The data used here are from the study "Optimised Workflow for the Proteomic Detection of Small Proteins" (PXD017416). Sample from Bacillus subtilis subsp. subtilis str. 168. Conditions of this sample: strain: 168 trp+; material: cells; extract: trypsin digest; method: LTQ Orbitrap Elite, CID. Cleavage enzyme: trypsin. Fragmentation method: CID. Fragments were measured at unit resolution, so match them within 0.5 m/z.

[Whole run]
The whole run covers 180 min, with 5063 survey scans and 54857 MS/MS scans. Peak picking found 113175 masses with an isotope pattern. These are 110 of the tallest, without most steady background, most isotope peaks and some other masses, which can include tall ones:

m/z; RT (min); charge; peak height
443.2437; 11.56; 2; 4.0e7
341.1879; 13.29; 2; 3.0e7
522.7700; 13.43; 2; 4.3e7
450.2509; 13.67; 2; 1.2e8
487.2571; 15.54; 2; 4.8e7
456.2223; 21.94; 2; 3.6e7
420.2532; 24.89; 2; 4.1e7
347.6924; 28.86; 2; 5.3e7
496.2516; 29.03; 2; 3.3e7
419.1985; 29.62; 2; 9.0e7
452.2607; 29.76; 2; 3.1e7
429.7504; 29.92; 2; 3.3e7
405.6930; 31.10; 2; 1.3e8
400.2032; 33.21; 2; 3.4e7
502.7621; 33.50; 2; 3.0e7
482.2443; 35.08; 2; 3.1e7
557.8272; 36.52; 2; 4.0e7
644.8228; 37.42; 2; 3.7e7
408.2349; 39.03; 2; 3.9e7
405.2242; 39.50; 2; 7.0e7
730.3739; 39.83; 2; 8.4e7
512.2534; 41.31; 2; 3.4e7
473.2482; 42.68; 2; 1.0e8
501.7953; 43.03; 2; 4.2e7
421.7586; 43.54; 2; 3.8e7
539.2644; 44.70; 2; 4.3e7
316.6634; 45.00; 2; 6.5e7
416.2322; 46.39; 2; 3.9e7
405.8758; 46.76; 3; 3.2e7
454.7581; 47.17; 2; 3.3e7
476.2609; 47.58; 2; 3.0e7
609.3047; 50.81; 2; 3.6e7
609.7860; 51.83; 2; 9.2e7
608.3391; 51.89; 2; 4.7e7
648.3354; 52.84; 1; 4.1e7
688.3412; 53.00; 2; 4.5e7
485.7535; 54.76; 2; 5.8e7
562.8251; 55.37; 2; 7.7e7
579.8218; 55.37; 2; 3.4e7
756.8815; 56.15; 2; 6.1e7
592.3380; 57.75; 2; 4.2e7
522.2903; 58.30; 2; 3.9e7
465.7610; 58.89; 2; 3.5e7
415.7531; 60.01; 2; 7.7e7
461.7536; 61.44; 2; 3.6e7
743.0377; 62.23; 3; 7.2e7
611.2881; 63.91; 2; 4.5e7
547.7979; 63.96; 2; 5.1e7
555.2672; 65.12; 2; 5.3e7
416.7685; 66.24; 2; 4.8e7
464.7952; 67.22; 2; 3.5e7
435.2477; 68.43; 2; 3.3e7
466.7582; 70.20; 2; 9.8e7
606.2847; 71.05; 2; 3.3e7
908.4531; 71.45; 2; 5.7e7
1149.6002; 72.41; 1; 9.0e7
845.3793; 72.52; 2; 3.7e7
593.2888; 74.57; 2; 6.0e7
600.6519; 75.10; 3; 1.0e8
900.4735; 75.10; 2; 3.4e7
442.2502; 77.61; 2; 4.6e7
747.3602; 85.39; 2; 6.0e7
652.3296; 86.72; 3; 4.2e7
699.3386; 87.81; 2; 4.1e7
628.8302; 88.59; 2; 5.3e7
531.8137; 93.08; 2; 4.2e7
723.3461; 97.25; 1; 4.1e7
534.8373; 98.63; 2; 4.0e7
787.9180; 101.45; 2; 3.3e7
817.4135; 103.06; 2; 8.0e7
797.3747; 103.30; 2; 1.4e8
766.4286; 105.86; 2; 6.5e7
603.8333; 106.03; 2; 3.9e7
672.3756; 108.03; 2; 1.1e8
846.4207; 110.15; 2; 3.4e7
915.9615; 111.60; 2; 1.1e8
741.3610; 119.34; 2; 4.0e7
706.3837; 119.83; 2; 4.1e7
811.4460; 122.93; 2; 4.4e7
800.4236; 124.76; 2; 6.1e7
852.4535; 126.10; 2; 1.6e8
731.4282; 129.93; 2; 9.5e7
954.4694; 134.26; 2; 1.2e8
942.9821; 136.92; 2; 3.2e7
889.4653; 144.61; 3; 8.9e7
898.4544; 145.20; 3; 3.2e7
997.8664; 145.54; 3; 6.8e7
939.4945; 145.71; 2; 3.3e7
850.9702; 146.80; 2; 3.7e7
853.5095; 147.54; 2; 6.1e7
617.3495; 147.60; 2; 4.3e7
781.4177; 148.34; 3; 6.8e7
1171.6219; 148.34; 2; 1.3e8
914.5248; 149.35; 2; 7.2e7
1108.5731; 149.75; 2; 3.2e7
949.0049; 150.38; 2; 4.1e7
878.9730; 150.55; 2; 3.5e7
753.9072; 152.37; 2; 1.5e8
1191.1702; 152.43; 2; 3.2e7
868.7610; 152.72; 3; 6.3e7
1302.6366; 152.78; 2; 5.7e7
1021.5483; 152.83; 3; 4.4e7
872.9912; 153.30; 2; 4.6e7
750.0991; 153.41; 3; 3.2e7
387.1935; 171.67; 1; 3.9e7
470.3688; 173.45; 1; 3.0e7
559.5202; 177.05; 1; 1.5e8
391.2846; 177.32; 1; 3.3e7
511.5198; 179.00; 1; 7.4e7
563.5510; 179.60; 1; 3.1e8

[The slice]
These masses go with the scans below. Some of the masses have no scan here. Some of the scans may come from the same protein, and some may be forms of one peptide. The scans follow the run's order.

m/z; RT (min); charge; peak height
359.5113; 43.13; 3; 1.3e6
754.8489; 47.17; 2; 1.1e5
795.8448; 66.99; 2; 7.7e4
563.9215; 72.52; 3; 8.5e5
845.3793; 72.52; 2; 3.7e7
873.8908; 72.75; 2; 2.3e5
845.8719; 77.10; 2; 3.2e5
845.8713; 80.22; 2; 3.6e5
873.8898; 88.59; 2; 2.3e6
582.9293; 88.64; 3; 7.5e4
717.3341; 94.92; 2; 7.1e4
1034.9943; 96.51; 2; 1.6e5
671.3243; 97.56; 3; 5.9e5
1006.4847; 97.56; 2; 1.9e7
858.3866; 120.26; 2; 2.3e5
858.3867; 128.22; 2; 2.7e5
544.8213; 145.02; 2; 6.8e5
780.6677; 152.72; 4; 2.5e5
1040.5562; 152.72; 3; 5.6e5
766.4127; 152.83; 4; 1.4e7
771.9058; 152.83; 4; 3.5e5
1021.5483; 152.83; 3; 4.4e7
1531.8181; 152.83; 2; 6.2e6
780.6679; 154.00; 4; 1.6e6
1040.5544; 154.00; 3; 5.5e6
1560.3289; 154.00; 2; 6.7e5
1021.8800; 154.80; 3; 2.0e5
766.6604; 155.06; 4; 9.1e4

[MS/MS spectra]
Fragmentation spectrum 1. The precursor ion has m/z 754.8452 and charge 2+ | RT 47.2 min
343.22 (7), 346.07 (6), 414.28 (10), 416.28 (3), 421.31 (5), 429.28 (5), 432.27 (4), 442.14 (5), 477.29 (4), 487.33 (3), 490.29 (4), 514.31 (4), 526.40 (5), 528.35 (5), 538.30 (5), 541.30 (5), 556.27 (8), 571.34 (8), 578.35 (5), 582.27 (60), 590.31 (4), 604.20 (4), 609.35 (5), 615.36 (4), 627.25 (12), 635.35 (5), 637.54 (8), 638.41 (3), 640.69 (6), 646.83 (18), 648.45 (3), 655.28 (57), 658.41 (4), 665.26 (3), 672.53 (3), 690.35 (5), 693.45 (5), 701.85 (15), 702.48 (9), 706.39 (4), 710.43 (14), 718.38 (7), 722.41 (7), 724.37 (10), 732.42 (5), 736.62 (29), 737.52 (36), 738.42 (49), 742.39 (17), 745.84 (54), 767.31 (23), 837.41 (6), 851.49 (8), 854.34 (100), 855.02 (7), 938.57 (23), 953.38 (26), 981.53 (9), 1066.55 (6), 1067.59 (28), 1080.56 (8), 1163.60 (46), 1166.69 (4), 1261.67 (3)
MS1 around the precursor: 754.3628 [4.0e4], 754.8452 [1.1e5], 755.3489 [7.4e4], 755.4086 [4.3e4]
Candidates:
#1 SEEPLVSGDYNGNK (confidence 99%)
Protein: Glyceraldehyde-3-phosphate dehydrogenase 1 (gapA, P09124)
Assignments: 346.07 b3, 414.28 y4-H2O, 432.27 y4, 477.29 y9^2, 538.30 b5-H2O, 556.27 b5, 582.27 y11^2, 627.25 a6, 646.83 y12^2, 655.28 b6, 702.48 y13-H2O^2, 710.43 y6, 724.37 b7-H2O, 742.39 b7, 745.84 prec-H2O^2, 767.31 y7, 837.41 y8-NH3, 854.34 y8, 953.38 y9, 1066.55 y10, 1163.60 y11

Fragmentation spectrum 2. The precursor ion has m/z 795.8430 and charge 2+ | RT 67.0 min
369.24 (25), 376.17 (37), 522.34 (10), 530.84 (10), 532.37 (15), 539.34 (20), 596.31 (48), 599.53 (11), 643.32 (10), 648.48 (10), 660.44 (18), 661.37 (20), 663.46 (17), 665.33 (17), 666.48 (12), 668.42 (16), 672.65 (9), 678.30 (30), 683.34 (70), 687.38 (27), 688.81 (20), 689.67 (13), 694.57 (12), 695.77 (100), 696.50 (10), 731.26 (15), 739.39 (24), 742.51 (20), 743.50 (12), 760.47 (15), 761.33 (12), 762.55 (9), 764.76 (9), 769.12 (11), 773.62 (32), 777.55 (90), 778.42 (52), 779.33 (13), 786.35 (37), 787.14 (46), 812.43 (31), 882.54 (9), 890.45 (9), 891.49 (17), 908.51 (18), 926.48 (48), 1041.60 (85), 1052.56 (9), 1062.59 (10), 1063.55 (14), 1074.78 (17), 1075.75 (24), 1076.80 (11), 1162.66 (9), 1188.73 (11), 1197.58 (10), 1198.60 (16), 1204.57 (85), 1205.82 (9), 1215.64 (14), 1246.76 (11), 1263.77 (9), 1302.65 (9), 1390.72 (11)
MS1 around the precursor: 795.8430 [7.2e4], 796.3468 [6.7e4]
Candidates:
#1 ISWYDNESGYSNR (confidence 99%)
Protein: Glyceraldehyde-3-phosphate dehydrogenase 1 (gapA, P09124)
Assignments: 369.24 b3-H2O, 376.17 y3, 522.34 a4 or y4-NH3, 532.37 b4-H2O, 539.34 y4, 596.31 y5, 665.33 b5, 683.34 y6, 695.77 y11^2, 739.39 y12^2, 787.14 prec-H2O^2, 812.43 y7, 890.45 b7-H2O, 891.49 b7-NH3, 908.51 b7, 926.48 y8, 1041.60 y9, 1052.56 b9, 1197.58 b10-H2O, 1198.60 b10-NH3, 1204.57 y10, 1215.64 b10, 1302.65 b11, 1390.72 y11

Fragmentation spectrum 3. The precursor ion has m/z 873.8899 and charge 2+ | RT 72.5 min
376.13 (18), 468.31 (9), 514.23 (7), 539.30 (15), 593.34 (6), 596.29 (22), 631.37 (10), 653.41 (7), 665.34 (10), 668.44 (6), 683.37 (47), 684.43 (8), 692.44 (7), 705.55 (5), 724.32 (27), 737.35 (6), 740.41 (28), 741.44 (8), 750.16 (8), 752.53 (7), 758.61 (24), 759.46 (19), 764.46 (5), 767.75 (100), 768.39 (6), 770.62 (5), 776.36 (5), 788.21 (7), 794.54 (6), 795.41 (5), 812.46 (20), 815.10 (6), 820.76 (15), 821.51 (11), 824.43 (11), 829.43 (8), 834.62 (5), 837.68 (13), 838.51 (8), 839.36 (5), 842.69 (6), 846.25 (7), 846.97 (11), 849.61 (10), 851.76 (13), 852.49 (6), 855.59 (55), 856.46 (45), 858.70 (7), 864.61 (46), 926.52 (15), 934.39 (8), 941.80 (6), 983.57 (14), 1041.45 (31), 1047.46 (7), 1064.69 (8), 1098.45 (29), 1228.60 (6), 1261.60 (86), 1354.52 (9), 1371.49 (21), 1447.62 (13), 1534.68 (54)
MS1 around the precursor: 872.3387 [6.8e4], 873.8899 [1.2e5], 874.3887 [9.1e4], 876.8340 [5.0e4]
Compared with scan 2, this peptide measures about 156.09 Da heavier. The peaks in common include that scan's y3, y4, y5, y6, y7 and y8. Moved by the same mass: scan 2's b10 to 1371.49 (b11 here).
Candidates:
#1 VISWYD[Carbamidomethyl]NESGYSNR (confidence 60%)
#2 VISWYDNE[Carbamidomethyl]SGYSNR (confidence 10%)
Protein: Glyceraldehyde-3-phosphate dehydrogenase 1 (gapA, P09124), if the peptide is right
Assignments, assuming the first: 376.13 y3, 468.31 b4-H2O, 539.30 y4, 596.29 y5, 631.37 b5-H2O, 665.34 y6-H2O, 683.37 y6, 684.43 y6+i, 724.32 y11^2, 767.75 y12^2, 794.54 y7-H2O, 812.46 y7, 824.43 y13^2, 864.61 prec-H2O^2, 926.52 y8, 1047.46 b8-NH3, 1098.45 y9, 1261.60 y10, 1354.52 b11-NH3, 1371.49 b11, 1447.62 y11, 1534.68 y12

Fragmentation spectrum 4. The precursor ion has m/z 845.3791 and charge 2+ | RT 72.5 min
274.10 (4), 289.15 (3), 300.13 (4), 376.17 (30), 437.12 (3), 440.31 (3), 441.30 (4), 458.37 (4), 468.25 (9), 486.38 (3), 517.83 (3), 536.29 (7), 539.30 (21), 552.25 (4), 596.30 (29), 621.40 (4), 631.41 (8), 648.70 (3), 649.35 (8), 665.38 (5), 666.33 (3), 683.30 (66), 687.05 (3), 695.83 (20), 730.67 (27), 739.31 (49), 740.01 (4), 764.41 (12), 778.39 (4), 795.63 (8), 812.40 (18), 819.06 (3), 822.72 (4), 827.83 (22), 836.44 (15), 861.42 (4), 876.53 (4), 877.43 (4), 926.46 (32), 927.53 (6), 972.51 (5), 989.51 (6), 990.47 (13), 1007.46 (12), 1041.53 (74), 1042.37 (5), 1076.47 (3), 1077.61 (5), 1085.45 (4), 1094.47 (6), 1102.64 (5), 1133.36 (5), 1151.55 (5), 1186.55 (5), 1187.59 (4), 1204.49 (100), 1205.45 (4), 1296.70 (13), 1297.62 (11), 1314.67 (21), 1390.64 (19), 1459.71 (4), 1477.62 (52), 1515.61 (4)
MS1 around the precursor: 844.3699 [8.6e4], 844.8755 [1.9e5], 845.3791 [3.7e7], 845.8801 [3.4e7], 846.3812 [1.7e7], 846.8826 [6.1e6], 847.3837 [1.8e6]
Against scan 2, the neutral mass is about 99.07 Da heavier. Recurring here: that scan's y6, y7, y8, y9, y10, y11, y11^2 and y12^2. Moved by the same mass: scan 2's b5 to 764.41 (b6 here), b7 to 1007.46 (b8 here), b9 to 1151.55 (b10 here), b10 to 1314.67 (b11 here).
Candidates:
#1 VISWYDNESGYSNR (confidence 99%)
Protein: Glyceraldehyde-3-phosphate dehydrogenase 1 (gapA, P09124)
Assignments: 289.15 y2, 300.13 b3, 376.17 y3, 458.37 a4, 468.25 b4-H2O, 486.38 b4, 539.30 y4, 596.30 y5, 621.40 a5, 631.41 b5-H2O, 649.35 b5, 665.38 y6-H2O, 683.30 y6, 695.83 y11^2, 739.31 y12^2, 764.41 b6, 812.40 y7, 836.44 prec-H2O^2, 861.42 b7-NH3, 926.46 y8, 927.53 y8+i, 989.51 b8-H2O, 990.47 b8-NH3, 1007.46 b8, 1041.53 y9, 1042.37 y9+i, 1076.47 b9-H2O, 1077.61 b9-NH3, 1094.47 b9, 1151.55 b10, 1186.55 y10-H2O, 1204.49 y10, 1205.45 y10+i, 1296.70 b11-H2O, 1314.67 b11, 1390.64 y11, 1459.71 y12-H2O, 1477.62 y12, 1515.61 b13

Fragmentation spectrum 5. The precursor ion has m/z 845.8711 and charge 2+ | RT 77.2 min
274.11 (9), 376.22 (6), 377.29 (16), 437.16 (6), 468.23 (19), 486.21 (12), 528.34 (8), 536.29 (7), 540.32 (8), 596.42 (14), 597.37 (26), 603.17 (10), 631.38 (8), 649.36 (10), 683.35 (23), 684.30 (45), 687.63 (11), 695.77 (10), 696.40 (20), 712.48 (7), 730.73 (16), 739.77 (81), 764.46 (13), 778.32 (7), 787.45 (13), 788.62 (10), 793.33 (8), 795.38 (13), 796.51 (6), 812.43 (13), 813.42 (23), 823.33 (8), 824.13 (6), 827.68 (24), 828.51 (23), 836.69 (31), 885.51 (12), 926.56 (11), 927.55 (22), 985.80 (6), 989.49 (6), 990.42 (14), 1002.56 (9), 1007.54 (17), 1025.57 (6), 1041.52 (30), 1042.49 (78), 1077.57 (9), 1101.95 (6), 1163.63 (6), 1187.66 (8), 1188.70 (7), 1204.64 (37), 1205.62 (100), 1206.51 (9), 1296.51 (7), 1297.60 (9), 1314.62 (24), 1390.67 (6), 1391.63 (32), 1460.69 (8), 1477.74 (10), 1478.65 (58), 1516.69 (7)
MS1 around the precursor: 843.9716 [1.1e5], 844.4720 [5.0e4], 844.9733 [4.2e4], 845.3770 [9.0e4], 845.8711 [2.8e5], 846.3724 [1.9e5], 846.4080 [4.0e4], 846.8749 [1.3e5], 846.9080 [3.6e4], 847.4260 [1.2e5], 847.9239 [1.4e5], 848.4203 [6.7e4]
Against scan 4, this peptide measures about 0.98 Da heavier. The peaks in common include that scan's b4, b5, b6, b8, b11 and y12^2.
Candidates:
#1 VISWYDNESGYSN[Deamidated]R (confidence 95%)
Protein: Glyceraldehyde-3-phosphate dehydrogenase 1 (gapA, P09124)
Assignments: 377.29 y3, 468.23 b4-H2O, 486.21 b4, 540.32 y4, 597.37 y5, 631.38 b5-H2O, 649.36 b5, 684.30 y6, 696.40 y11^2, 739.77 y12^2, 764.46 b6, 787.45 y13-H2O^2, 795.38 y7-H2O, 813.42 y7, 836.69 prec-H2O^2, 927.55 y8, 989.49 b8-H2O, 990.42 b8-NH3, 1007.54 b8, 1025.57 y9-NH3, 1042.49 y9, 1077.57 b9-NH3, 1187.66 y10-H2O, 1188.70 y10-H2O+i, 1205.62 y10, 1206.51 y10+i, 1296.51 b11-H2O, 1297.60 b11-NH3, 1314.62 b11, 1391.63 y11, 1460.69 y12-H2O, 1478.65 y12, 1516.69 b13

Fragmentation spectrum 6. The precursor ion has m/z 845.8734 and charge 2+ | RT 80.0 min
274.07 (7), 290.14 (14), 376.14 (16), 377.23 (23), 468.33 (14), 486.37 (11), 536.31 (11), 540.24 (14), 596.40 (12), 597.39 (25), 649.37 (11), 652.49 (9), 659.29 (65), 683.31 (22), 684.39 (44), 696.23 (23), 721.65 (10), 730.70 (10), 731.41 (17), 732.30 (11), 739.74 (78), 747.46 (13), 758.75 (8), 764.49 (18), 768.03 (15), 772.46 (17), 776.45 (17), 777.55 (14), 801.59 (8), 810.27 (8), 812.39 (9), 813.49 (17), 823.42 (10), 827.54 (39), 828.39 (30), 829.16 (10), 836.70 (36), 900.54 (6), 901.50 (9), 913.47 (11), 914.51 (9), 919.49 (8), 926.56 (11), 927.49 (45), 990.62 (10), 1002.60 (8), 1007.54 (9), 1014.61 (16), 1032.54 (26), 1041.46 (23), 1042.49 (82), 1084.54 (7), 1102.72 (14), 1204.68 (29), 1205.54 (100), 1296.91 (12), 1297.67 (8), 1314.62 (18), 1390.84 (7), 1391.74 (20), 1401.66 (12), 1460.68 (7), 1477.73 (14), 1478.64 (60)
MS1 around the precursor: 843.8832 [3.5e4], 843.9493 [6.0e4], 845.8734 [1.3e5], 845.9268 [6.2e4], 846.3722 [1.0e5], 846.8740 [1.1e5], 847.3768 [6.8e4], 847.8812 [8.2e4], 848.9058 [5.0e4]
The same precursor as scan 5, but 3 min later. Recurring here: that scan's y6, y7, y8, y9, y10, y11, y12 and y12^2.
Candidates:
#1 VISWYDNESGYSN[Deamidated]R (confidence 90%)
Protein: Glyceraldehyde-3-phosphate dehydrogenase 1 (gapA, P09124)
Assignments: 290.14 y2, 377.23 y3, 468.33 b4-H2O, 486.37 b4, 540.24 y4, 597.39 y5, 649.37 b5, 684.39 y6, 739.74 y12^2, 764.49 b6, 813.49 y7, 836.70 prec-H2O^2, 927.49 y8, 1007.54 b8, 1042.49 y9, 1205.54 y10, 1314.62 b11, 1391.74 y11, 1401.66 b12, 1460.68 y12-H2O, 1478.64 y12

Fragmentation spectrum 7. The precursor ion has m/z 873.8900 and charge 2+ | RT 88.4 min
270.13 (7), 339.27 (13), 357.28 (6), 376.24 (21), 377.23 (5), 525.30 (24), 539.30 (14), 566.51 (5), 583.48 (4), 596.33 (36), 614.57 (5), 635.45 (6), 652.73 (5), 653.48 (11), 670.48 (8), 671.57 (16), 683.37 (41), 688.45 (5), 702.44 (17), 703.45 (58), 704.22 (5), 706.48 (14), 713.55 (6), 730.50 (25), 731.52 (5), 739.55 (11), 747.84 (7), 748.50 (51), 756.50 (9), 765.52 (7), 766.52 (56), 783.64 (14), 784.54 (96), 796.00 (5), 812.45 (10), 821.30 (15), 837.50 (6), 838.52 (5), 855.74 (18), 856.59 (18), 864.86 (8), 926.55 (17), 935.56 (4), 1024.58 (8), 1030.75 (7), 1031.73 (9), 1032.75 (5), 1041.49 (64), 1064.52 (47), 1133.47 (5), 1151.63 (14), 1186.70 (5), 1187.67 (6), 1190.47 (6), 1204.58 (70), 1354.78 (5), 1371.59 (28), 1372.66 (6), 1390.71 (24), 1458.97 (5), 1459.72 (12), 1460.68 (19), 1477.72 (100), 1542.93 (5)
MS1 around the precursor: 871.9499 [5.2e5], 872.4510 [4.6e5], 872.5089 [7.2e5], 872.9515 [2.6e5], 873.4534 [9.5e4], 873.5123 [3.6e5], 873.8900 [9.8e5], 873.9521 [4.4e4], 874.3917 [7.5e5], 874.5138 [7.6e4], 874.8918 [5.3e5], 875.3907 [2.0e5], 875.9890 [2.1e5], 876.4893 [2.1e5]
Relative to scan 4, this peptide measures about 57.02 Da heavier. Recurring here: scan 4's y6, y7, y8, y9, y10, y11, y12 and y12^2. Shifted by that mass: scan 4's b3 to 357.28, b5 to 706.48, b6 to 821.30, b8 to 1064.52, b9 to 1151.63.
Candidates:
#1 [Carbamidomethyl]-VISWYDNESGYSNR (confidence 85%)
Protein: Glyceraldehyde-3-phosphate dehydrogenase 1 (gapA, P09124)
Assignments: 270.13 b2, 339.27 b3-H2O, 357.28 b3, 376.24 y3, 377.23 y3+i, 525.30 b4-H2O, 539.30 y4, 596.33 y5, 683.37 y6, 688.45 b5-H2O, 706.48 b5, 730.50 y12-H2O^2, 739.55 y12^2, 796.00 y13^2, 812.45 y7, 821.30 b6, 864.86 prec-H2O^2, 926.55 y8, 935.56 b7, 1024.58 y9-NH3, 1041.49 y9, 1064.52 b8, 1133.47 b9-H2O, 1151.63 b9, 1190.47 b10-H2O, 1204.58 y10, 1371.59 b11, 1390.71 y11, 1459.72 y12-H2O, 1460.68 y12-NH3, 1477.72 y12

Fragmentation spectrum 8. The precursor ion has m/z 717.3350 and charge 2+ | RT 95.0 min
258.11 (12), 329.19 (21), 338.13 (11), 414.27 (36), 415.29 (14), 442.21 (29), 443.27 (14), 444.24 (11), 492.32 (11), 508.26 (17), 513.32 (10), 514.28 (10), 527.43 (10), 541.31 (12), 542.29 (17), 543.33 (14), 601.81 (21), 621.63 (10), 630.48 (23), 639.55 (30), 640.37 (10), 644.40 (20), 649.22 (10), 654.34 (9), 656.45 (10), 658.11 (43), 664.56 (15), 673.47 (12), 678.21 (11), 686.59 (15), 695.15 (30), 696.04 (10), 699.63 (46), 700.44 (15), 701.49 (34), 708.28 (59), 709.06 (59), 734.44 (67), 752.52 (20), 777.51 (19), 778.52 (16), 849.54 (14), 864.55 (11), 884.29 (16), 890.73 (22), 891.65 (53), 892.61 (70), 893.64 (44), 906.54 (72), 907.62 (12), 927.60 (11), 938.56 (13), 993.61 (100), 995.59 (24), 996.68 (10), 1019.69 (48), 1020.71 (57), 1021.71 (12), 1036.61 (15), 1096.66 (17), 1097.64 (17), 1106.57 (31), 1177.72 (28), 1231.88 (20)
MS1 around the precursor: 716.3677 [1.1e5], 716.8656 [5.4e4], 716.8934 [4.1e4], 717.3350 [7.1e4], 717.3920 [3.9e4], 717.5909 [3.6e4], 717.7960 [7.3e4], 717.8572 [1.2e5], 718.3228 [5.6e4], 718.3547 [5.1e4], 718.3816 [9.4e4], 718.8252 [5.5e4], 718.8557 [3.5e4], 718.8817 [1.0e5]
Candidates:
#1 SSYTGWIFSEEK (confidence 99%)
Protein: Uncharacterized protein YfhP (yfhP, O31583)
Assignments: 258.11 y2-H2O, 338.13 b3, 492.32 y4, 630.48 y10^2, 639.55 y5, 640.37 y5+i, 708.28 prec-H2O^2, 752.52 y6, 938.56 y7, 995.59 y8, 996.68 y8+i, 1096.66 y9

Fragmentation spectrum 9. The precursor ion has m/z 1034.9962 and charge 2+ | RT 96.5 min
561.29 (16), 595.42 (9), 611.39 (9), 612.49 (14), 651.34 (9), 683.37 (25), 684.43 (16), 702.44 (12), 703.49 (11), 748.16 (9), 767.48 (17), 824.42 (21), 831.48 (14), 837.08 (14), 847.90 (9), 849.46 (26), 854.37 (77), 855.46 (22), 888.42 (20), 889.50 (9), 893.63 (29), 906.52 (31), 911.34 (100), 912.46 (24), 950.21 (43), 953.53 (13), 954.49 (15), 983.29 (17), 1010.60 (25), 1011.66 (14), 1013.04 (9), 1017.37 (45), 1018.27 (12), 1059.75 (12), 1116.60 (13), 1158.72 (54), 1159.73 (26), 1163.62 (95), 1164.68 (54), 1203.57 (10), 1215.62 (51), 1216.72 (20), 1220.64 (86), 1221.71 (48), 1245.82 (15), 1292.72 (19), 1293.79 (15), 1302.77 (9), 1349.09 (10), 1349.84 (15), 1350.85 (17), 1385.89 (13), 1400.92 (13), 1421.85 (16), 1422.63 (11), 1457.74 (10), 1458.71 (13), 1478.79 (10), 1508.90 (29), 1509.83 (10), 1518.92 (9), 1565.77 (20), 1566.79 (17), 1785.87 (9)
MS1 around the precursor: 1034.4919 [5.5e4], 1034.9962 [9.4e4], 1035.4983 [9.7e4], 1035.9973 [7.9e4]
Candidates:
#1 GILGYSEE[Carbamidomethyl]PLVSGDYNGNK (confidence 40%)
#2 GILGYSEEPLVSGD[Carbamidomethyl]YNGNK (confidence 40%)
Protein: Glyceraldehyde-3-phosphate dehydrogenase 1 (gapA, P09124), if the peptide is right
Assignments, assuming the first: 595.42 y5, 702.44 b7-H2O, 767.48 y7, 854.37 y8, 855.46 y8+i, 888.42 b8-H2O, 889.50 b8-H2O+i, 893.63 y16^2, 906.52 b8, 950.21 y17^2, 953.53 y9, 1116.60 b10, 1163.62 y11, 1164.68 y11+i, 1215.62 b11, 1216.72 b11+i, 1302.77 b12, 1478.79 y13, 1565.77 y14, 1566.79 y14+i, 1785.87 y16

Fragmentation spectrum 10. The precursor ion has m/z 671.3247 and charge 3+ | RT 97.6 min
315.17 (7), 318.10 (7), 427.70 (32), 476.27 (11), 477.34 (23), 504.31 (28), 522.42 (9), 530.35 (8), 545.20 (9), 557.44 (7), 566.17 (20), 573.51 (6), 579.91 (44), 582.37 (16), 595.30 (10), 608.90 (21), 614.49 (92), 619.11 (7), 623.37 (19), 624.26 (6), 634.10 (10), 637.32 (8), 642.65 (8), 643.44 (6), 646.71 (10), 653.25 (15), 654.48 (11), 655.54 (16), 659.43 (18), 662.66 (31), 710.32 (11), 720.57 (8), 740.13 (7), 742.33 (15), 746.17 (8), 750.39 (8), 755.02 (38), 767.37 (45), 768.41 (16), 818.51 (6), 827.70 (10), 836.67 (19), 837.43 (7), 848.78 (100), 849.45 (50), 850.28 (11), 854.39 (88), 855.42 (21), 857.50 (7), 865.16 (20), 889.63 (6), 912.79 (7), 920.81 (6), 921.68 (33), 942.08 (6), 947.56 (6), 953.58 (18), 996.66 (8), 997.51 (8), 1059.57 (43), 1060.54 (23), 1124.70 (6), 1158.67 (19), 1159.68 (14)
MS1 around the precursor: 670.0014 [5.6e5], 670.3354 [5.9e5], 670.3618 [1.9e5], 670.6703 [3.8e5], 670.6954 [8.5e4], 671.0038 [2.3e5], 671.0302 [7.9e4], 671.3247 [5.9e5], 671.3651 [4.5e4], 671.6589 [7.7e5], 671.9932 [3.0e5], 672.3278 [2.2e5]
Relative to scan 1, the neutral mass is about 503.28 Da heavier. Shared peaks include scan 1's y6, y7, y8, y9, y9^2, y11^2 and y12^2. Moved by the same mass: scan 1's b3 to 849.45 (b8 here), b5 to 1059.57 (b10 here), b6 to 1158.67 (b11 here).
Candidates:
#1 GILGYSEEPLVSGDYNGNK (confidence 99%)
Protein: Glyceraldehyde-3-phosphate dehydrogenase 1 (gapA, P09124)
Assignments: 318.10 y3, 427.70 y8^2, 477.34 y9^2, 504.31 b5, 530.35 b10^2, 579.91 b11^2, 582.37 y11^2, 595.30 y5, 614.49 b12-H2O^2, 623.37 b12^2, 646.71 y12^2, 710.32 y6, 750.39 y7-NH3, 755.02 y14^2, 767.37 y7, 768.41 y7+i, 836.67 y15^2, 849.45 b8, 850.28 b8+i, 854.39 y8, 855.42 y8+i, 865.16 y16^2, 921.68 y17^2, 953.58 y9, 1059.57 b10, 1060.54 b10+i, 1158.67 b11, 1159.68 b11+i

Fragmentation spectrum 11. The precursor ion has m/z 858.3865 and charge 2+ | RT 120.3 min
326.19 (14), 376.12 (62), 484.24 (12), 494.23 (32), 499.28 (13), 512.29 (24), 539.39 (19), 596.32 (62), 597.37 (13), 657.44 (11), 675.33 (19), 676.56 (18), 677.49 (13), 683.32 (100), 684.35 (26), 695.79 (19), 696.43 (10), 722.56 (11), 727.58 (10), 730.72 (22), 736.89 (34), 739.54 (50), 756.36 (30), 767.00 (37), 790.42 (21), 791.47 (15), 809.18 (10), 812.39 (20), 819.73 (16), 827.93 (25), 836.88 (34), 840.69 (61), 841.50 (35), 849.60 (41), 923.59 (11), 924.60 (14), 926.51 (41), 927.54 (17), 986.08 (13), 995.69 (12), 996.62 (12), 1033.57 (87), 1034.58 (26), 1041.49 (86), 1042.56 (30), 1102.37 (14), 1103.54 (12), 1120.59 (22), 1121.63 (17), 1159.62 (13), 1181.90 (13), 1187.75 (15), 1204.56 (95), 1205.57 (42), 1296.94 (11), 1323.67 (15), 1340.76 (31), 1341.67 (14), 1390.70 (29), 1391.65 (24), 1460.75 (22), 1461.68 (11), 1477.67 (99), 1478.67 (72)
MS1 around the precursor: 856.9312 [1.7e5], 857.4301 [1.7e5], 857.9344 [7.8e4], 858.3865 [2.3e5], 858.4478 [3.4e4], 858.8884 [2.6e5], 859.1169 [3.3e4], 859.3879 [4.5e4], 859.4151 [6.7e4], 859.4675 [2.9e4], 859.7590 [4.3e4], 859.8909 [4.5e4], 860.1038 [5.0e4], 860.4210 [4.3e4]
Compared with scan 4, the neutral mass is about 26.01 Da heavier. Recurring here: scan 4's y7, y8, y9, y10, y11, y11^2, y12 and y12^2. Moved by the same mass: scan 4's b3 to 326.19, b4 to 512.29, b5 to 675.33, b6 to 790.42, b8 to 1033.57.
Candidates:
#1 [Delta:H(2)C(2)]-VISWYDNESGYSNR (confidence 80%)
Protein: Glyceraldehyde-3-phosphate dehydrogenase 1 (gapA, P09124), if the peptide is right
Assignments: 326.19 b3, 376.12 y3, 512.29 b4, 539.39 y4, 596.32 y5, 597.37 y5+i, 657.44 b5-H2O, 675.33 b5, 683.32 y6, 684.35 y6+i, 695.79 y11^2, 739.54 y12^2, 790.42 b6, 812.39 y7, 849.60 prec-H2O^2, 926.51 y8, 927.54 y8+i, 1033.57 b8, 1034.58 b8+i, 1041.49 y9, 1042.56 y9+i, 1120.59 b9, 1121.63 b9+i, 1159.62 b10-H2O, 1204.56 y10, 1205.57 y10+i, 1323.67 b11-NH3, 1340.76 b11, 1341.67 b11+i, 1390.70 y11, 1391.65 y11+i, 1477.67 y12, 1478.67 y12+i

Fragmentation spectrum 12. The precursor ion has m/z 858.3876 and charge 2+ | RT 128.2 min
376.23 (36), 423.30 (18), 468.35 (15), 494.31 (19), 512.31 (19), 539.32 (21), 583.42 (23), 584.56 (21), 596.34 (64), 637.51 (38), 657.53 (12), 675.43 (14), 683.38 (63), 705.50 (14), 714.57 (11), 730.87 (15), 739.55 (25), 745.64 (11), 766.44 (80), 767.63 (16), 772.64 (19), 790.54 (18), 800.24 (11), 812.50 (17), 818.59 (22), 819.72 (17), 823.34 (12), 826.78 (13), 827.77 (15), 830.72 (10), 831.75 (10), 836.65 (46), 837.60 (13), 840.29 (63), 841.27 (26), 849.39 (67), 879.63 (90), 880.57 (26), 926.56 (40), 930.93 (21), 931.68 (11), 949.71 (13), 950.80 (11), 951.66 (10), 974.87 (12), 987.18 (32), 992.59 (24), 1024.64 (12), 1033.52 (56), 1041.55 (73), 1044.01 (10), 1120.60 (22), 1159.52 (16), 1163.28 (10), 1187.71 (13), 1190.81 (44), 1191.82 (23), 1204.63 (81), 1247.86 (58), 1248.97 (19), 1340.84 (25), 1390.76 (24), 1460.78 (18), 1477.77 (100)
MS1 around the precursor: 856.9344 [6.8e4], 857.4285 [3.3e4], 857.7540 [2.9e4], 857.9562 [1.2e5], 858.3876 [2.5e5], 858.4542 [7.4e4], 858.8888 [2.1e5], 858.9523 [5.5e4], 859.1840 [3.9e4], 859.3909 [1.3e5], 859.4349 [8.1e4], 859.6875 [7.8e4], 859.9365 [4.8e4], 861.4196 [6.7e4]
Against scan 4, this peptide measures about 26.02 Da heavier. Shared peaks include that scan's y6, y7, y8, y9, y10, y11, y12 and y12^2. Moved by the same mass: that scan's b4 to 512.31, b5 to 675.43, b6 to 790.54, b8 to 1033.52, b9 to 1120.60.
Candidates:
#1 [Delta:H(2)C(2)]-VISWYDNESGYSNR (confidence 85%)
Protein: Glyceraldehyde-3-phosphate dehydrogenase 1 (gapA, P09124)
Assignments: 376.23 y3, 494.31 b4-H2O, 512.31 b4, 539.32 y4, 596.34 y5, 657.53 b5-H2O, 675.43 b5, 683.38 y6, 739.55 y12^2, 772.64 b6-H2O, 790.54 b6, 812.50 y7, 849.39 prec-H2O^2, 926.56 y8, 1033.52 b8, 1041.55 y9, 1120.60 b9, 1159.52 b10-H2O, 1204.63 y10, 1340.84 b11, 1390.76 y11, 1460.78 y12-NH3, 1477.77 y12

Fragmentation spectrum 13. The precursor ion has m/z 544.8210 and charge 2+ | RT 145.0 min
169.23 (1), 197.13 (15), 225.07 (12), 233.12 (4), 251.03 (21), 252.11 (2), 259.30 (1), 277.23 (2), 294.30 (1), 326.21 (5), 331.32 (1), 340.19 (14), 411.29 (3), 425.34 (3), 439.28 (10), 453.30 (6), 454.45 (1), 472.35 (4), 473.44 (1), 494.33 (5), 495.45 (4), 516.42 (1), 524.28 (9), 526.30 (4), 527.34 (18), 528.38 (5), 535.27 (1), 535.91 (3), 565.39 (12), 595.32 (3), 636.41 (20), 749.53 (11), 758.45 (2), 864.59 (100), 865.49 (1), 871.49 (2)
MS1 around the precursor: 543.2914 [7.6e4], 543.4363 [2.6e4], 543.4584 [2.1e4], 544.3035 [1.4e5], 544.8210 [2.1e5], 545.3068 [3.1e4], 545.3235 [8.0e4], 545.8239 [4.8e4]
Candidates:
#1 [Delta:H(2)C(2)]-VVDLAAYIAK (confidence 80%)
Protein: Glyceraldehyde-3-phosphate dehydrogenase 1 (gapA, P09124), if the peptide is right
Assignments: 197.13 a2, 225.07 b2, 331.32 y3, 340.19 b3, 425.34 a4, 453.30 b4, 454.45 b4+i, 494.33 y4, 524.28 b5, 535.91 prec-H2O^2, 565.39 y5, 595.32 b6, 636.41 y6, 749.53 y7, 758.45 b7, 864.59 y8, 865.49 y8+i, 871.49 b8

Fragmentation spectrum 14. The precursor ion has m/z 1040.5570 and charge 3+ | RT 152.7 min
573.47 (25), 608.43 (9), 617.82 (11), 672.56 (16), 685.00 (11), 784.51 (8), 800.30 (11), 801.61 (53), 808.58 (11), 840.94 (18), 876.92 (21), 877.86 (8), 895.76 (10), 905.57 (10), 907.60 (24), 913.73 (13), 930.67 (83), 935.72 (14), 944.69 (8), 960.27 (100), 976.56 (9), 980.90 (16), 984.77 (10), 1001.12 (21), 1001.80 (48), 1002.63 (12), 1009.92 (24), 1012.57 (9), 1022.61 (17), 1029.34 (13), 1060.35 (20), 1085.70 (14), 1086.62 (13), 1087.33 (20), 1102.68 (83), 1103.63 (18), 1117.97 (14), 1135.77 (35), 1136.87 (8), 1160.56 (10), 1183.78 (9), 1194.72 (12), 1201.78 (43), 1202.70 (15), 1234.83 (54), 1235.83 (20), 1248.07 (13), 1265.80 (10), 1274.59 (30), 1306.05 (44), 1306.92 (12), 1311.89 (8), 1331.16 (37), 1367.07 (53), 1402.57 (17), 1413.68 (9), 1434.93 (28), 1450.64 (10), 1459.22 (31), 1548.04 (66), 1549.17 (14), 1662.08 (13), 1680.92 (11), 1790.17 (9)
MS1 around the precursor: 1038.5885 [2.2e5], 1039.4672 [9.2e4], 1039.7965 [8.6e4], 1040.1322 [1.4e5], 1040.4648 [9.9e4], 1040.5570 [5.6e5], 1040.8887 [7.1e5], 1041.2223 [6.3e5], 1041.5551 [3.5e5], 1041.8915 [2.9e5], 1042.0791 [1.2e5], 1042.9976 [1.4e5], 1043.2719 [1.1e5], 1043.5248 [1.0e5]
Candidates: none found

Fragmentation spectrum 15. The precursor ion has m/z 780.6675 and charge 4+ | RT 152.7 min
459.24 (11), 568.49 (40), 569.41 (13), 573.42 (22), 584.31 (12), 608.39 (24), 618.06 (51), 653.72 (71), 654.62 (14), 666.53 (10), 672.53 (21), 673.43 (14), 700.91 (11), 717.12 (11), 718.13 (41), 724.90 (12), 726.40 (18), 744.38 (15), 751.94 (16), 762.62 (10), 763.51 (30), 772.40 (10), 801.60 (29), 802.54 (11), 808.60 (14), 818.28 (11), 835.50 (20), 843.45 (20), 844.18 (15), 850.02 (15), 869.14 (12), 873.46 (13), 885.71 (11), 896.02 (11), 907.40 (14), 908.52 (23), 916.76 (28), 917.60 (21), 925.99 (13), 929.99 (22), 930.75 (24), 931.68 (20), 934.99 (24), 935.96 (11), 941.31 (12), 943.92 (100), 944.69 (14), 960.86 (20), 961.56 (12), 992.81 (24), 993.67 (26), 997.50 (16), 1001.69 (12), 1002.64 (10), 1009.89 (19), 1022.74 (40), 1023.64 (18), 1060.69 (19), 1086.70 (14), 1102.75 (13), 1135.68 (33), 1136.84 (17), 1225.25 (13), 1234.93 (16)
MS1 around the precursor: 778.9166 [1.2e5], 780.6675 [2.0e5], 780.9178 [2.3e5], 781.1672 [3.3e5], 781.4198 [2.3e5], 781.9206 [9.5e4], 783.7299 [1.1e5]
Candidates: not identified

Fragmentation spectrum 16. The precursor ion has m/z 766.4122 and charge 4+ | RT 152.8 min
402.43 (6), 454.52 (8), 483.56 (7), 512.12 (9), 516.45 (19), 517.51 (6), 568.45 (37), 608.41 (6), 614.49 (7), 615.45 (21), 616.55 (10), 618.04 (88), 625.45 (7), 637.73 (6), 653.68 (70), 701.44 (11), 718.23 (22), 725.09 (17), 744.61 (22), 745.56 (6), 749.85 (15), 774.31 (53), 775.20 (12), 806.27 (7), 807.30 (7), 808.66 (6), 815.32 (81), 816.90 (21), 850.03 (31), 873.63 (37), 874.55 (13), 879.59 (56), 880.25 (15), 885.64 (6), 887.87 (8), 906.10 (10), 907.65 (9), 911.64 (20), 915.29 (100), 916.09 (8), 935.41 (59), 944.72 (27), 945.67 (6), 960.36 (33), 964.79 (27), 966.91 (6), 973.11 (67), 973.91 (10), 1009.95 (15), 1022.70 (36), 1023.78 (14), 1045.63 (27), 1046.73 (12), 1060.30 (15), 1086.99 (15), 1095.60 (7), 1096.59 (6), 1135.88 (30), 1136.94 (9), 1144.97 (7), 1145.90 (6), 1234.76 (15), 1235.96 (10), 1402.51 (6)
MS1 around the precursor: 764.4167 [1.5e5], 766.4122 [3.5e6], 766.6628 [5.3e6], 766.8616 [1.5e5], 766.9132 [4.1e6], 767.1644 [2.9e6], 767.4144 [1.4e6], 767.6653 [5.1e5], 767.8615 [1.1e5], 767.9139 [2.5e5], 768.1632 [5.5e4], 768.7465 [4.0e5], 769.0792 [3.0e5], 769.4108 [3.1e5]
Candidates:
#1 VPTPNVSLVDLVAELNQEVTAEEVNAALK (confidence 99%)
Protein: Glyceraldehyde-3-phosphate dehydrogenase 1 (gapA, P09124)
Assignments: 402.43 y4, 512.12 b10^2, 516.45 y5, 517.51 y5+i, 568.45 b11^2, 608.41 b6, 615.45 y6, 616.55 y6+i, 618.04 b12^2, 637.73 y12^2, 653.68 b13^2, 701.44 y13^2, 718.23 b14^2, 744.61 y7, 745.56 y7+i, 774.31 b15^2, 806.27 y15-H2O^2, 808.66 b8, 815.32 y15^2, 873.63 y8, 874.55 y8+i, 879.59 y16^2, 906.10 y17-H2O^2, 907.65 b9, 915.29 y17^2, 944.72 y9, 945.67 y9+i, 960.36 b18^2, 964.79 y18^2, 1009.95 b19^2, 1022.70 b10, 1023.78 b10+i, 1045.63 y10, 1046.73 y10+i, 1060.30 b20^2, 1086.99 b21-H2O^2, 1095.60 b21^2, 1135.88 b11, 1136.94 b11+i, 1144.97 y11, 1145.90 y11+i, 1234.76 b12, 1235.96 b12+i, 1402.51 b27^2

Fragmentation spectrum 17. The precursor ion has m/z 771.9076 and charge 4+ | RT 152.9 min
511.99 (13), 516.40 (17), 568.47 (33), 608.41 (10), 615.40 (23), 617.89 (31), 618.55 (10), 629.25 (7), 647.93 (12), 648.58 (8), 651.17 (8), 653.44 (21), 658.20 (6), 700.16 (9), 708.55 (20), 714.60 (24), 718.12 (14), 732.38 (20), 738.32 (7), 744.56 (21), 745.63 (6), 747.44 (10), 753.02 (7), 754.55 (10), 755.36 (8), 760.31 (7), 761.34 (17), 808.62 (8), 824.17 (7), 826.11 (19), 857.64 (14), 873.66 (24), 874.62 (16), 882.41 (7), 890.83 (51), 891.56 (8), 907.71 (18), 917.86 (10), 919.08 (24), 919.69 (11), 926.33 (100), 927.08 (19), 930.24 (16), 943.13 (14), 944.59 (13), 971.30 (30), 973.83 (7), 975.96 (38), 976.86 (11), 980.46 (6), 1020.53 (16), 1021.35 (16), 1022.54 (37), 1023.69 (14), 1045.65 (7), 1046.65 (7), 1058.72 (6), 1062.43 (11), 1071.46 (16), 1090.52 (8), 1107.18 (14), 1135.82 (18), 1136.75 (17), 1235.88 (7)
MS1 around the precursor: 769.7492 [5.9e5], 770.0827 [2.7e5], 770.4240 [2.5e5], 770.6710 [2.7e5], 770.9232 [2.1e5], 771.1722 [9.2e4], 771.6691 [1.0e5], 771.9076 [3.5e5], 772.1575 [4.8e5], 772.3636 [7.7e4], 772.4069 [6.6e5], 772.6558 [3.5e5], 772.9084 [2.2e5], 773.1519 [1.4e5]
Against scan 16, this peptide measures about 21.98 Da heavier. Shared peaks include scan 16's b12^2, b14^2, y5, y6, y7, y8, y9 and y10. Shifted by that mass, divided by the ion's charge: that scan's b18^2 to 971.30, b20^2 to 1071.46, y12^2 to 648.58, y15^2 to 826.11, y16^2 to 890.83.
Candidates:
#1 VPTPNVSLVDLVAELNQEVTAEEVNAALK plus a sodium ion in place of a proton (+21.982 Da), site not determined (confidence 90%)
Protein: Glyceraldehyde-3-phosphate dehydrogenase 1 (gapA, P09124)
Assignments: 516.40 y5, 568.47 b11^2, 608.41 b6, 615.40 y6, 617.89 b12^2, 648.58 y12^2, 718.12 b14^2, 744.56 y7, 745.63 y7+i, 808.62 b8, 826.11 y15^2, 873.66 y8, 874.62 y8+i, 890.83 y16^2, 907.71 b9, 926.33 y17^2, 944.59 y9, 971.30 b18^2, 975.96 y18^2, 1022.54 b10, 1023.69 b10+i, 1045.65 y10, 1071.46 b20^2, 1135.82 b11, 1235.88 b23^2

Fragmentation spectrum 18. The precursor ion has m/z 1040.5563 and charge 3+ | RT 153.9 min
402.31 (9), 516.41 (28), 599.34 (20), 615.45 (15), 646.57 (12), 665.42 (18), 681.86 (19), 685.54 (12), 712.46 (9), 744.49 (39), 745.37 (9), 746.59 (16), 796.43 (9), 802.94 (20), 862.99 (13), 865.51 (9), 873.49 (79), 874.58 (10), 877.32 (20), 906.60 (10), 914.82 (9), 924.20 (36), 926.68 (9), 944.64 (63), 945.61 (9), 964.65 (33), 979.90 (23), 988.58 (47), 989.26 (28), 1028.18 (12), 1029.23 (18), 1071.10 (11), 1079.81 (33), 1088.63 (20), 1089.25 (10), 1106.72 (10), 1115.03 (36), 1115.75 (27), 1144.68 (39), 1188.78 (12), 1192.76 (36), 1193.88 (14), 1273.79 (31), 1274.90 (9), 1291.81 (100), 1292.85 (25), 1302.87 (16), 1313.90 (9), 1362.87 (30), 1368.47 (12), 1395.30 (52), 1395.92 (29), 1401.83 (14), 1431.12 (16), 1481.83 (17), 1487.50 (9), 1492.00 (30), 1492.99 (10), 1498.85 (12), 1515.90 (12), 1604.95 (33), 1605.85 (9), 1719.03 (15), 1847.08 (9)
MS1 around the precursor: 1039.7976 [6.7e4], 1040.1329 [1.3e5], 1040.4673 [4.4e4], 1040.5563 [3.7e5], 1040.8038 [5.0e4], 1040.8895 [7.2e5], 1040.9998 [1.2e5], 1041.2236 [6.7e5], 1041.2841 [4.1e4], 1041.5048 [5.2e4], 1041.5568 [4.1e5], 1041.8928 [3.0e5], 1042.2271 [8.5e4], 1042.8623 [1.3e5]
Candidates:
#1 [Carbamidomethyl]-VPTPNVSLVDLVAELNQEVTAEEVNAALK (confidence 35%)
Protein: Glyceraldehyde-3-phosphate dehydrogenase 1 (gapA, P09124), if the peptide is right
Assignments: 402.31 y4, 516.41 y5, 615.45 y6, 646.57 b12^2, 665.42 b6, 744.49 y7, 745.37 y7+i, 746.59 b14^2, 802.94 b15^2, 865.51 b8, 873.49 y8, 874.58 y8+i, 924.20 b17^2, 926.68 y9-H2O, 944.64 y9, 945.61 y9+i, 964.65 b9 or y18^2, 988.58 b18^2, 1029.23 b19-H2O^2, 1079.81 b20-H2O^2 or b10, 1088.63 b20^2, 1144.68 y11, 1188.78 b22^2, 1192.76 b11, 1193.88 b11+i, 1273.79 y12, 1274.90 y12+i, 1291.81 b12, 1292.85 b12+i, 1302.87 b24^2, 1362.87 b13, 1395.30 b26^2, 1401.83 y13, 1431.12 b27^2, 1487.50 b28^2, 1492.00 b14, 1492.99 b14+i, 1498.85 y14-NH3, 1515.90 y14, 1604.95 b15, 1605.85 b15+i, 1719.03 b16, 1847.08 b17

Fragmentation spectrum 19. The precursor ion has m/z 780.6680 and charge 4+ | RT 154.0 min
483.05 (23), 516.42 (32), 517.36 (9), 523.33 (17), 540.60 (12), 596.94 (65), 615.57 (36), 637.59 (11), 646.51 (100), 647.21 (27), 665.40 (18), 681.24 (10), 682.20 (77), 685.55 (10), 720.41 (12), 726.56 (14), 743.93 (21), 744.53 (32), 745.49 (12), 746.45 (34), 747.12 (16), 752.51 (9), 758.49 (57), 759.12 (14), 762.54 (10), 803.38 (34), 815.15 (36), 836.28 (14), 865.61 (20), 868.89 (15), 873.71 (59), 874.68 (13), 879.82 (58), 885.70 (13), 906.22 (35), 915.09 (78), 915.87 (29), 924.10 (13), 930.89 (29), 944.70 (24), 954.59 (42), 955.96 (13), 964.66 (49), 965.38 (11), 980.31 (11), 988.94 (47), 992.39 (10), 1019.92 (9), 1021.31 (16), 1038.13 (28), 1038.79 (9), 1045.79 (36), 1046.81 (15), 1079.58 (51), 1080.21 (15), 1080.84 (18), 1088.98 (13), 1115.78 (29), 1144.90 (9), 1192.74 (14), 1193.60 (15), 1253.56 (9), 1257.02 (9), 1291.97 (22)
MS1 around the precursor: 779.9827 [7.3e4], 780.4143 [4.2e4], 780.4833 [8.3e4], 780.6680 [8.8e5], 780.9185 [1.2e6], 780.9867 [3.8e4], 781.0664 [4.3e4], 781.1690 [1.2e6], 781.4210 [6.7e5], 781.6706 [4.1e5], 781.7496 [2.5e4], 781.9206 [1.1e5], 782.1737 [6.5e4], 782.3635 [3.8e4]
Candidates:
#1 [Carbamidomethyl]-VPTPNVSLVDLVAELNQEVTAEEVNAALK (confidence 40%)
Protein: Glyceraldehyde-3-phosphate dehydrogenase 1 (gapA, P09124), if the peptide is right
Assignments: 516.42 y5, 517.36 y5+i, 615.57 y6, 665.40 b6, 726.56 y7-H2O, 744.53 y7, 745.49 y7+i, 746.45 b14^2, 752.51 b7, 758.49 y14^2, 803.38 b15^2, 815.15 y15^2, 865.61 b8, 873.71 y8, 874.68 y8+i, 879.82 y16^2, 915.09 y17^2, 924.10 b17^2, 944.70 y9, 964.66 b9 or y18^2, 988.94 b18^2, 1021.31 y19^2, 1038.13 b19^2, 1045.79 y10, 1046.81 y10+i, 1079.58 b10, 1088.98 b20^2, 1144.90 y11, 1192.74 b11, 1253.56 b23^2, 1291.97 b12

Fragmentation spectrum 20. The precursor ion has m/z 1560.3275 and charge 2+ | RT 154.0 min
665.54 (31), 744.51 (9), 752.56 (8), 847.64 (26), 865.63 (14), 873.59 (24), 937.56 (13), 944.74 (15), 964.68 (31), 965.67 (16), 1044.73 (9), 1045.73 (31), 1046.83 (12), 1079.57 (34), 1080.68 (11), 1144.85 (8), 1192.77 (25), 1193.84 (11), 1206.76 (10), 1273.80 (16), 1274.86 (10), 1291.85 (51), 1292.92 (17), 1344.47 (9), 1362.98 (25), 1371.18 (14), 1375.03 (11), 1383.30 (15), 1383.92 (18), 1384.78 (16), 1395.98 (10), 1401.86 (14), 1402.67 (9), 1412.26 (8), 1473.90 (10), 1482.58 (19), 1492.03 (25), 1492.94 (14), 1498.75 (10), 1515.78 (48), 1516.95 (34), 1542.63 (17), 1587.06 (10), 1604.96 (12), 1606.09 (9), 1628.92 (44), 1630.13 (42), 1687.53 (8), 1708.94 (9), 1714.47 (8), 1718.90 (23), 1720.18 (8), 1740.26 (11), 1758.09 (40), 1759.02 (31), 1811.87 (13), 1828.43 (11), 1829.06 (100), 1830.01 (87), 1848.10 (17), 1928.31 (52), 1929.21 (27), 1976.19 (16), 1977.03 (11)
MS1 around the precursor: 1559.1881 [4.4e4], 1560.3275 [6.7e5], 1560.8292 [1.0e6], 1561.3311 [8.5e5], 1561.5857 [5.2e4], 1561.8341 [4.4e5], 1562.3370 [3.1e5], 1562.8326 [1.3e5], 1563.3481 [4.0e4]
Compared with scan 16, the neutral mass is about 57.02 Da heavier. The peaks in common include that scan's y7, y8, y9, y10 and y11. Moved by the same mass: that scan's b6 to 665.54, b8 to 865.63, b9 to 964.68, b10 to 1079.57, b11 to 1192.77.
Candidates:
#1 [Carbamidomethyl]-VPTPNVSLVDLVAELNQEVTAEEVNAALK (confidence 80%)
Protein: Glyceraldehyde-3-phosphate dehydrogenase 1 (gapA, P09124), if the peptide is right
Assignments: 665.54 b6, 744.51 y7, 752.56 b7, 847.64 b8-H2O, 865.63 b8, 873.59 y8, 944.74 y9, 964.68 b9, 965.67 b9+i, 1045.73 y10, 1046.83 y10+i, 1079.57 b10, 1080.68 b10+i, 1144.85 y11, 1192.77 b11, 1193.84 b11+i, 1273.80 y12 or b12-H2O, 1291.85 b12, 1292.92 b12+i, 1362.98 b13, 1383.30 y26^2, 1401.86 y13, 1402.67 y13+i, 1473.90 b14-H2O, 1482.58 y28^2, 1492.03 b14, 1492.94 b14+i, 1515.78 y14, 1516.95 y14+i, 1587.06 b15-H2O, 1604.96 b15, 1606.09 b15+i, 1628.92 y15, 1718.90 b16, 1758.09 y16, 1759.02 y16+i, 1829.06 y17, 1830.01 y17+i, 1928.31 y18, 1929.21 y18+i, 1976.19 b18, 1977.03 b18+i

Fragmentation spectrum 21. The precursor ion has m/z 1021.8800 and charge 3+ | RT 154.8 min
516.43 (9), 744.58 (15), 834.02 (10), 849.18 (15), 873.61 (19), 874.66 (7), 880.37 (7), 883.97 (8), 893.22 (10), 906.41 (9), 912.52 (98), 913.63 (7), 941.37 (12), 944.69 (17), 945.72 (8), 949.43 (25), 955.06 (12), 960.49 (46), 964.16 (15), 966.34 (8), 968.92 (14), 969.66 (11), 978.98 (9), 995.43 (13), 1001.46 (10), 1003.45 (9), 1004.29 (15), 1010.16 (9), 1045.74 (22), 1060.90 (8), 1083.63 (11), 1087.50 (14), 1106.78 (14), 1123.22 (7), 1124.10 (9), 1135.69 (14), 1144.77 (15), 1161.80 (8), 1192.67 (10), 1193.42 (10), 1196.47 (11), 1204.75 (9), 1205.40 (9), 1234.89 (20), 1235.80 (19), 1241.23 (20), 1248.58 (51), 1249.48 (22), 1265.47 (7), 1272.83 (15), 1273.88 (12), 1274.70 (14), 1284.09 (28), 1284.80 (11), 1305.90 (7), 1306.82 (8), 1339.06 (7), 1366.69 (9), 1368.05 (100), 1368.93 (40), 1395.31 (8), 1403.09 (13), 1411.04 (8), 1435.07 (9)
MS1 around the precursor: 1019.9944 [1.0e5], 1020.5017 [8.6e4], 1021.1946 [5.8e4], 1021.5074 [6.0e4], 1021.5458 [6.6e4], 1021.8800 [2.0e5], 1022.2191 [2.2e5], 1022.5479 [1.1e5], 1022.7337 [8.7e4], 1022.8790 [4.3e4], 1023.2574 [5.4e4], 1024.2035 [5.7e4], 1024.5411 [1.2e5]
Candidates:
#1 VPTPNVSLVDLVAELN[Deamidated]QEVTAEEVNAALK (confidence 40%)
#2 VPTPNVSLVDLVAELNQEVTAEEVNAALK with an M+1 precursor (confidence 30%)
#3 VPTPNVSLVDLVAELNQ[Deamidated]EVTAEEVNAALK (confidence 10%)
Protein: Glyceraldehyde-3-phosphate dehydrogenase 1 (gapA, P09124)
Assignments, assuming the first: 516.43 y5, 744.58 y7, 873.61 y8, 874.66 y8+i, 880.37 y16^2, 944.69 y9, 945.72 y9+i, 960.49 b18^2, 1010.16 b19^2, 1045.74 y10, 1060.90 b20^2, 1135.69 b11, 1144.77 y11, 1234.89 b12, 1235.80 b12+i, 1274.70 b24^2, 1305.90 b13, 1403.09 b27^2

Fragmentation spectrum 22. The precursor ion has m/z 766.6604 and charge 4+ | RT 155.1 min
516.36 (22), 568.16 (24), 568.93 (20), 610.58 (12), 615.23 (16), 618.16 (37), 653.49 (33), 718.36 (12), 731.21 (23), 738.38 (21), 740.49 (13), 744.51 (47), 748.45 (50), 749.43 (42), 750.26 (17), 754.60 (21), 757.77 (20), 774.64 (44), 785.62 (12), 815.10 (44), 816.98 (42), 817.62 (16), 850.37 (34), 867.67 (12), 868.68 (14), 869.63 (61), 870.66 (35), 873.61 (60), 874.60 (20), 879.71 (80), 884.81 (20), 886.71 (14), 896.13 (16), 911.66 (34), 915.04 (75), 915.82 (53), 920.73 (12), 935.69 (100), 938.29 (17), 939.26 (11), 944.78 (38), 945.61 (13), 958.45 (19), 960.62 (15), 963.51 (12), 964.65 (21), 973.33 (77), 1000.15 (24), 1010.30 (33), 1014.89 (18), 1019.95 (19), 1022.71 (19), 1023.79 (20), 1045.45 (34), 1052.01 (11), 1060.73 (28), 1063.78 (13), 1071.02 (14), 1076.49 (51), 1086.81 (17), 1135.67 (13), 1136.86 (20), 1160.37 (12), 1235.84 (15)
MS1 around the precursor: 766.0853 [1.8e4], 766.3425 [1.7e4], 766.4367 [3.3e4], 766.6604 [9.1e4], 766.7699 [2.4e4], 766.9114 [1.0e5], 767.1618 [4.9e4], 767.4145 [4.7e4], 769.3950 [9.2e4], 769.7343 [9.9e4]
Against scan 16, this peptide measures about 0.99 Da heavier. Recurring here: scan 16's y7, y8, y9, y10, y15^2, y16^2, y17^2 and y18^2.
Candidates:
#1 VPTPN[Deamidated]VSLVDLVAELNQEVTAEEVNAALK (confidence 60%)
#2 VPTPNVSLVDLVAELN[Deamidated]QEVTAEEVNAALK (confidence 10%)
Protein: Glyceraldehyde-3-phosphate dehydrogenase 1 (gapA, P09124), if the peptide is right
Assignments, assuming the first: 516.36 y5, 744.51 y7, 815.10 y15^2, 873.61 y8, 874.60 y8+i, 879.71 y16^2, 896.13 b17^2, 915.04 y17^2, 944.78 y9, 945.61 y9+i, 960.62 b18^2, 964.65 y18^2, 1010.30 b19^2, 1023.79 b10, 1045.45 y10, 1060.73 b20^2, 1136.86 b11, 1235.84 b12

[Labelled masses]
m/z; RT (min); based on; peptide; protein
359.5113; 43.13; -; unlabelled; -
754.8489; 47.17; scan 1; SEEPLVSGDYNGNK; gapA
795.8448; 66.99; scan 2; ISWYDNESGYSNR; gapA
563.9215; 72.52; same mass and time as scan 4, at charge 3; VISWYDNESGYSNR; gapA
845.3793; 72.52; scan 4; VISWYDNESGYSNR; gapA
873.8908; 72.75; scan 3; VISWYD[Carbamidomethyl]NESGYSNR (uncertain); gapA, if the peptide is right
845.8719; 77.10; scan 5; VISWYDNESGYSN[Deamidated]R; gapA
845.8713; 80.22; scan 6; VISWYDNESGYSN[Deamidated]R; gapA
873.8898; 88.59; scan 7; [Carbamidomethyl]-VISWYDNESGYSNR; gapA
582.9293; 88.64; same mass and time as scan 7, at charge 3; [Carbamidomethyl]-VISWYDNESGYSNR; gapA
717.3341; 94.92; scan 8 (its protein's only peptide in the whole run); SSYTGWIFSEEK; yfhP (rests on one peptide)
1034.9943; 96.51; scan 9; GILGYSEE[Carbamidomethyl]PLVSGDYNGNK (only a guess); gapA, if the peptide is right
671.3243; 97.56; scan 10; GILGYSEEPLVSGDYNGNK; gapA
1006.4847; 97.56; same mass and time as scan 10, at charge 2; GILGYSEEPLVSGDYNGNK; gapA
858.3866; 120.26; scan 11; [Delta:H(2)C(2)]-VISWYDNESGYSNR (uncertain); gapA, if the peptide is right
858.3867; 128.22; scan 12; [Delta:H(2)C(2)]-VISWYDNESGYSNR; gapA
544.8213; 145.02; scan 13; [Delta:H(2)C(2)]-VVDLAAYIAK (uncertain); gapA, if the peptide is right
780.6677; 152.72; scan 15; unlabelled; -
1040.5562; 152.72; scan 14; unlabelled; -
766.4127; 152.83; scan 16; VPTPNVSLVDLVAELNQEVTAEEVNAALK; gapA
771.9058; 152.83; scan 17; VPTPNVSLVDLVAELNQEVTAEEVNAALK and a sodium ion in place of a proton (+21.982 Da), position not fixed by the fragments; gapA
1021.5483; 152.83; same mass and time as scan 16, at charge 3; VPTPNVSLVDLVAELNQEVTAEEVNAALK; gapA
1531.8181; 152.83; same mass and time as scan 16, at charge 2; VPTPNVSLVDLVAELNQEVTAEEVNAALK; gapA
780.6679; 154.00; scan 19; [Carbamidomethyl]-VPTPNVSLVDLVAELNQEVTAEEVNAALK (only a guess); gapA, if the peptide is right
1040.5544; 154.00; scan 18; [Carbamidomethyl]-VPTPNVSLVDLVAELNQEVTAEEVNAALK (only a guess); gapA, if the peptide is right
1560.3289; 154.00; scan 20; [Carbamidomethyl]-VPTPNVSLVDLVAELNQEVTAEEVNAALK (uncertain); gapA, if the peptide is right
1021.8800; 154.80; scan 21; VPTPNVSLVDLVAELN[Deamidated]QEVTAEEVNAALK (modification uncertain); gapA
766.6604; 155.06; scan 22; VPTPN[Deamidated]VSLVDLVAELNQEVTAEEVNAALK (uncertain); gapA, if the peptide is right

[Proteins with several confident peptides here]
- Scans 1, 2, 4, 5, 6, 7, 10, 12, 16, 17 and 21: 5 peptides of Glyceraldehyde-3-phosphate dehydrogenase 1 (gapA, P09124). These scans cover residues 234-262, 271-289 and 309-322 of its 335 residues. Scans 3, 9, 11, 13, 18, 19, 20 and 22 may belong here too.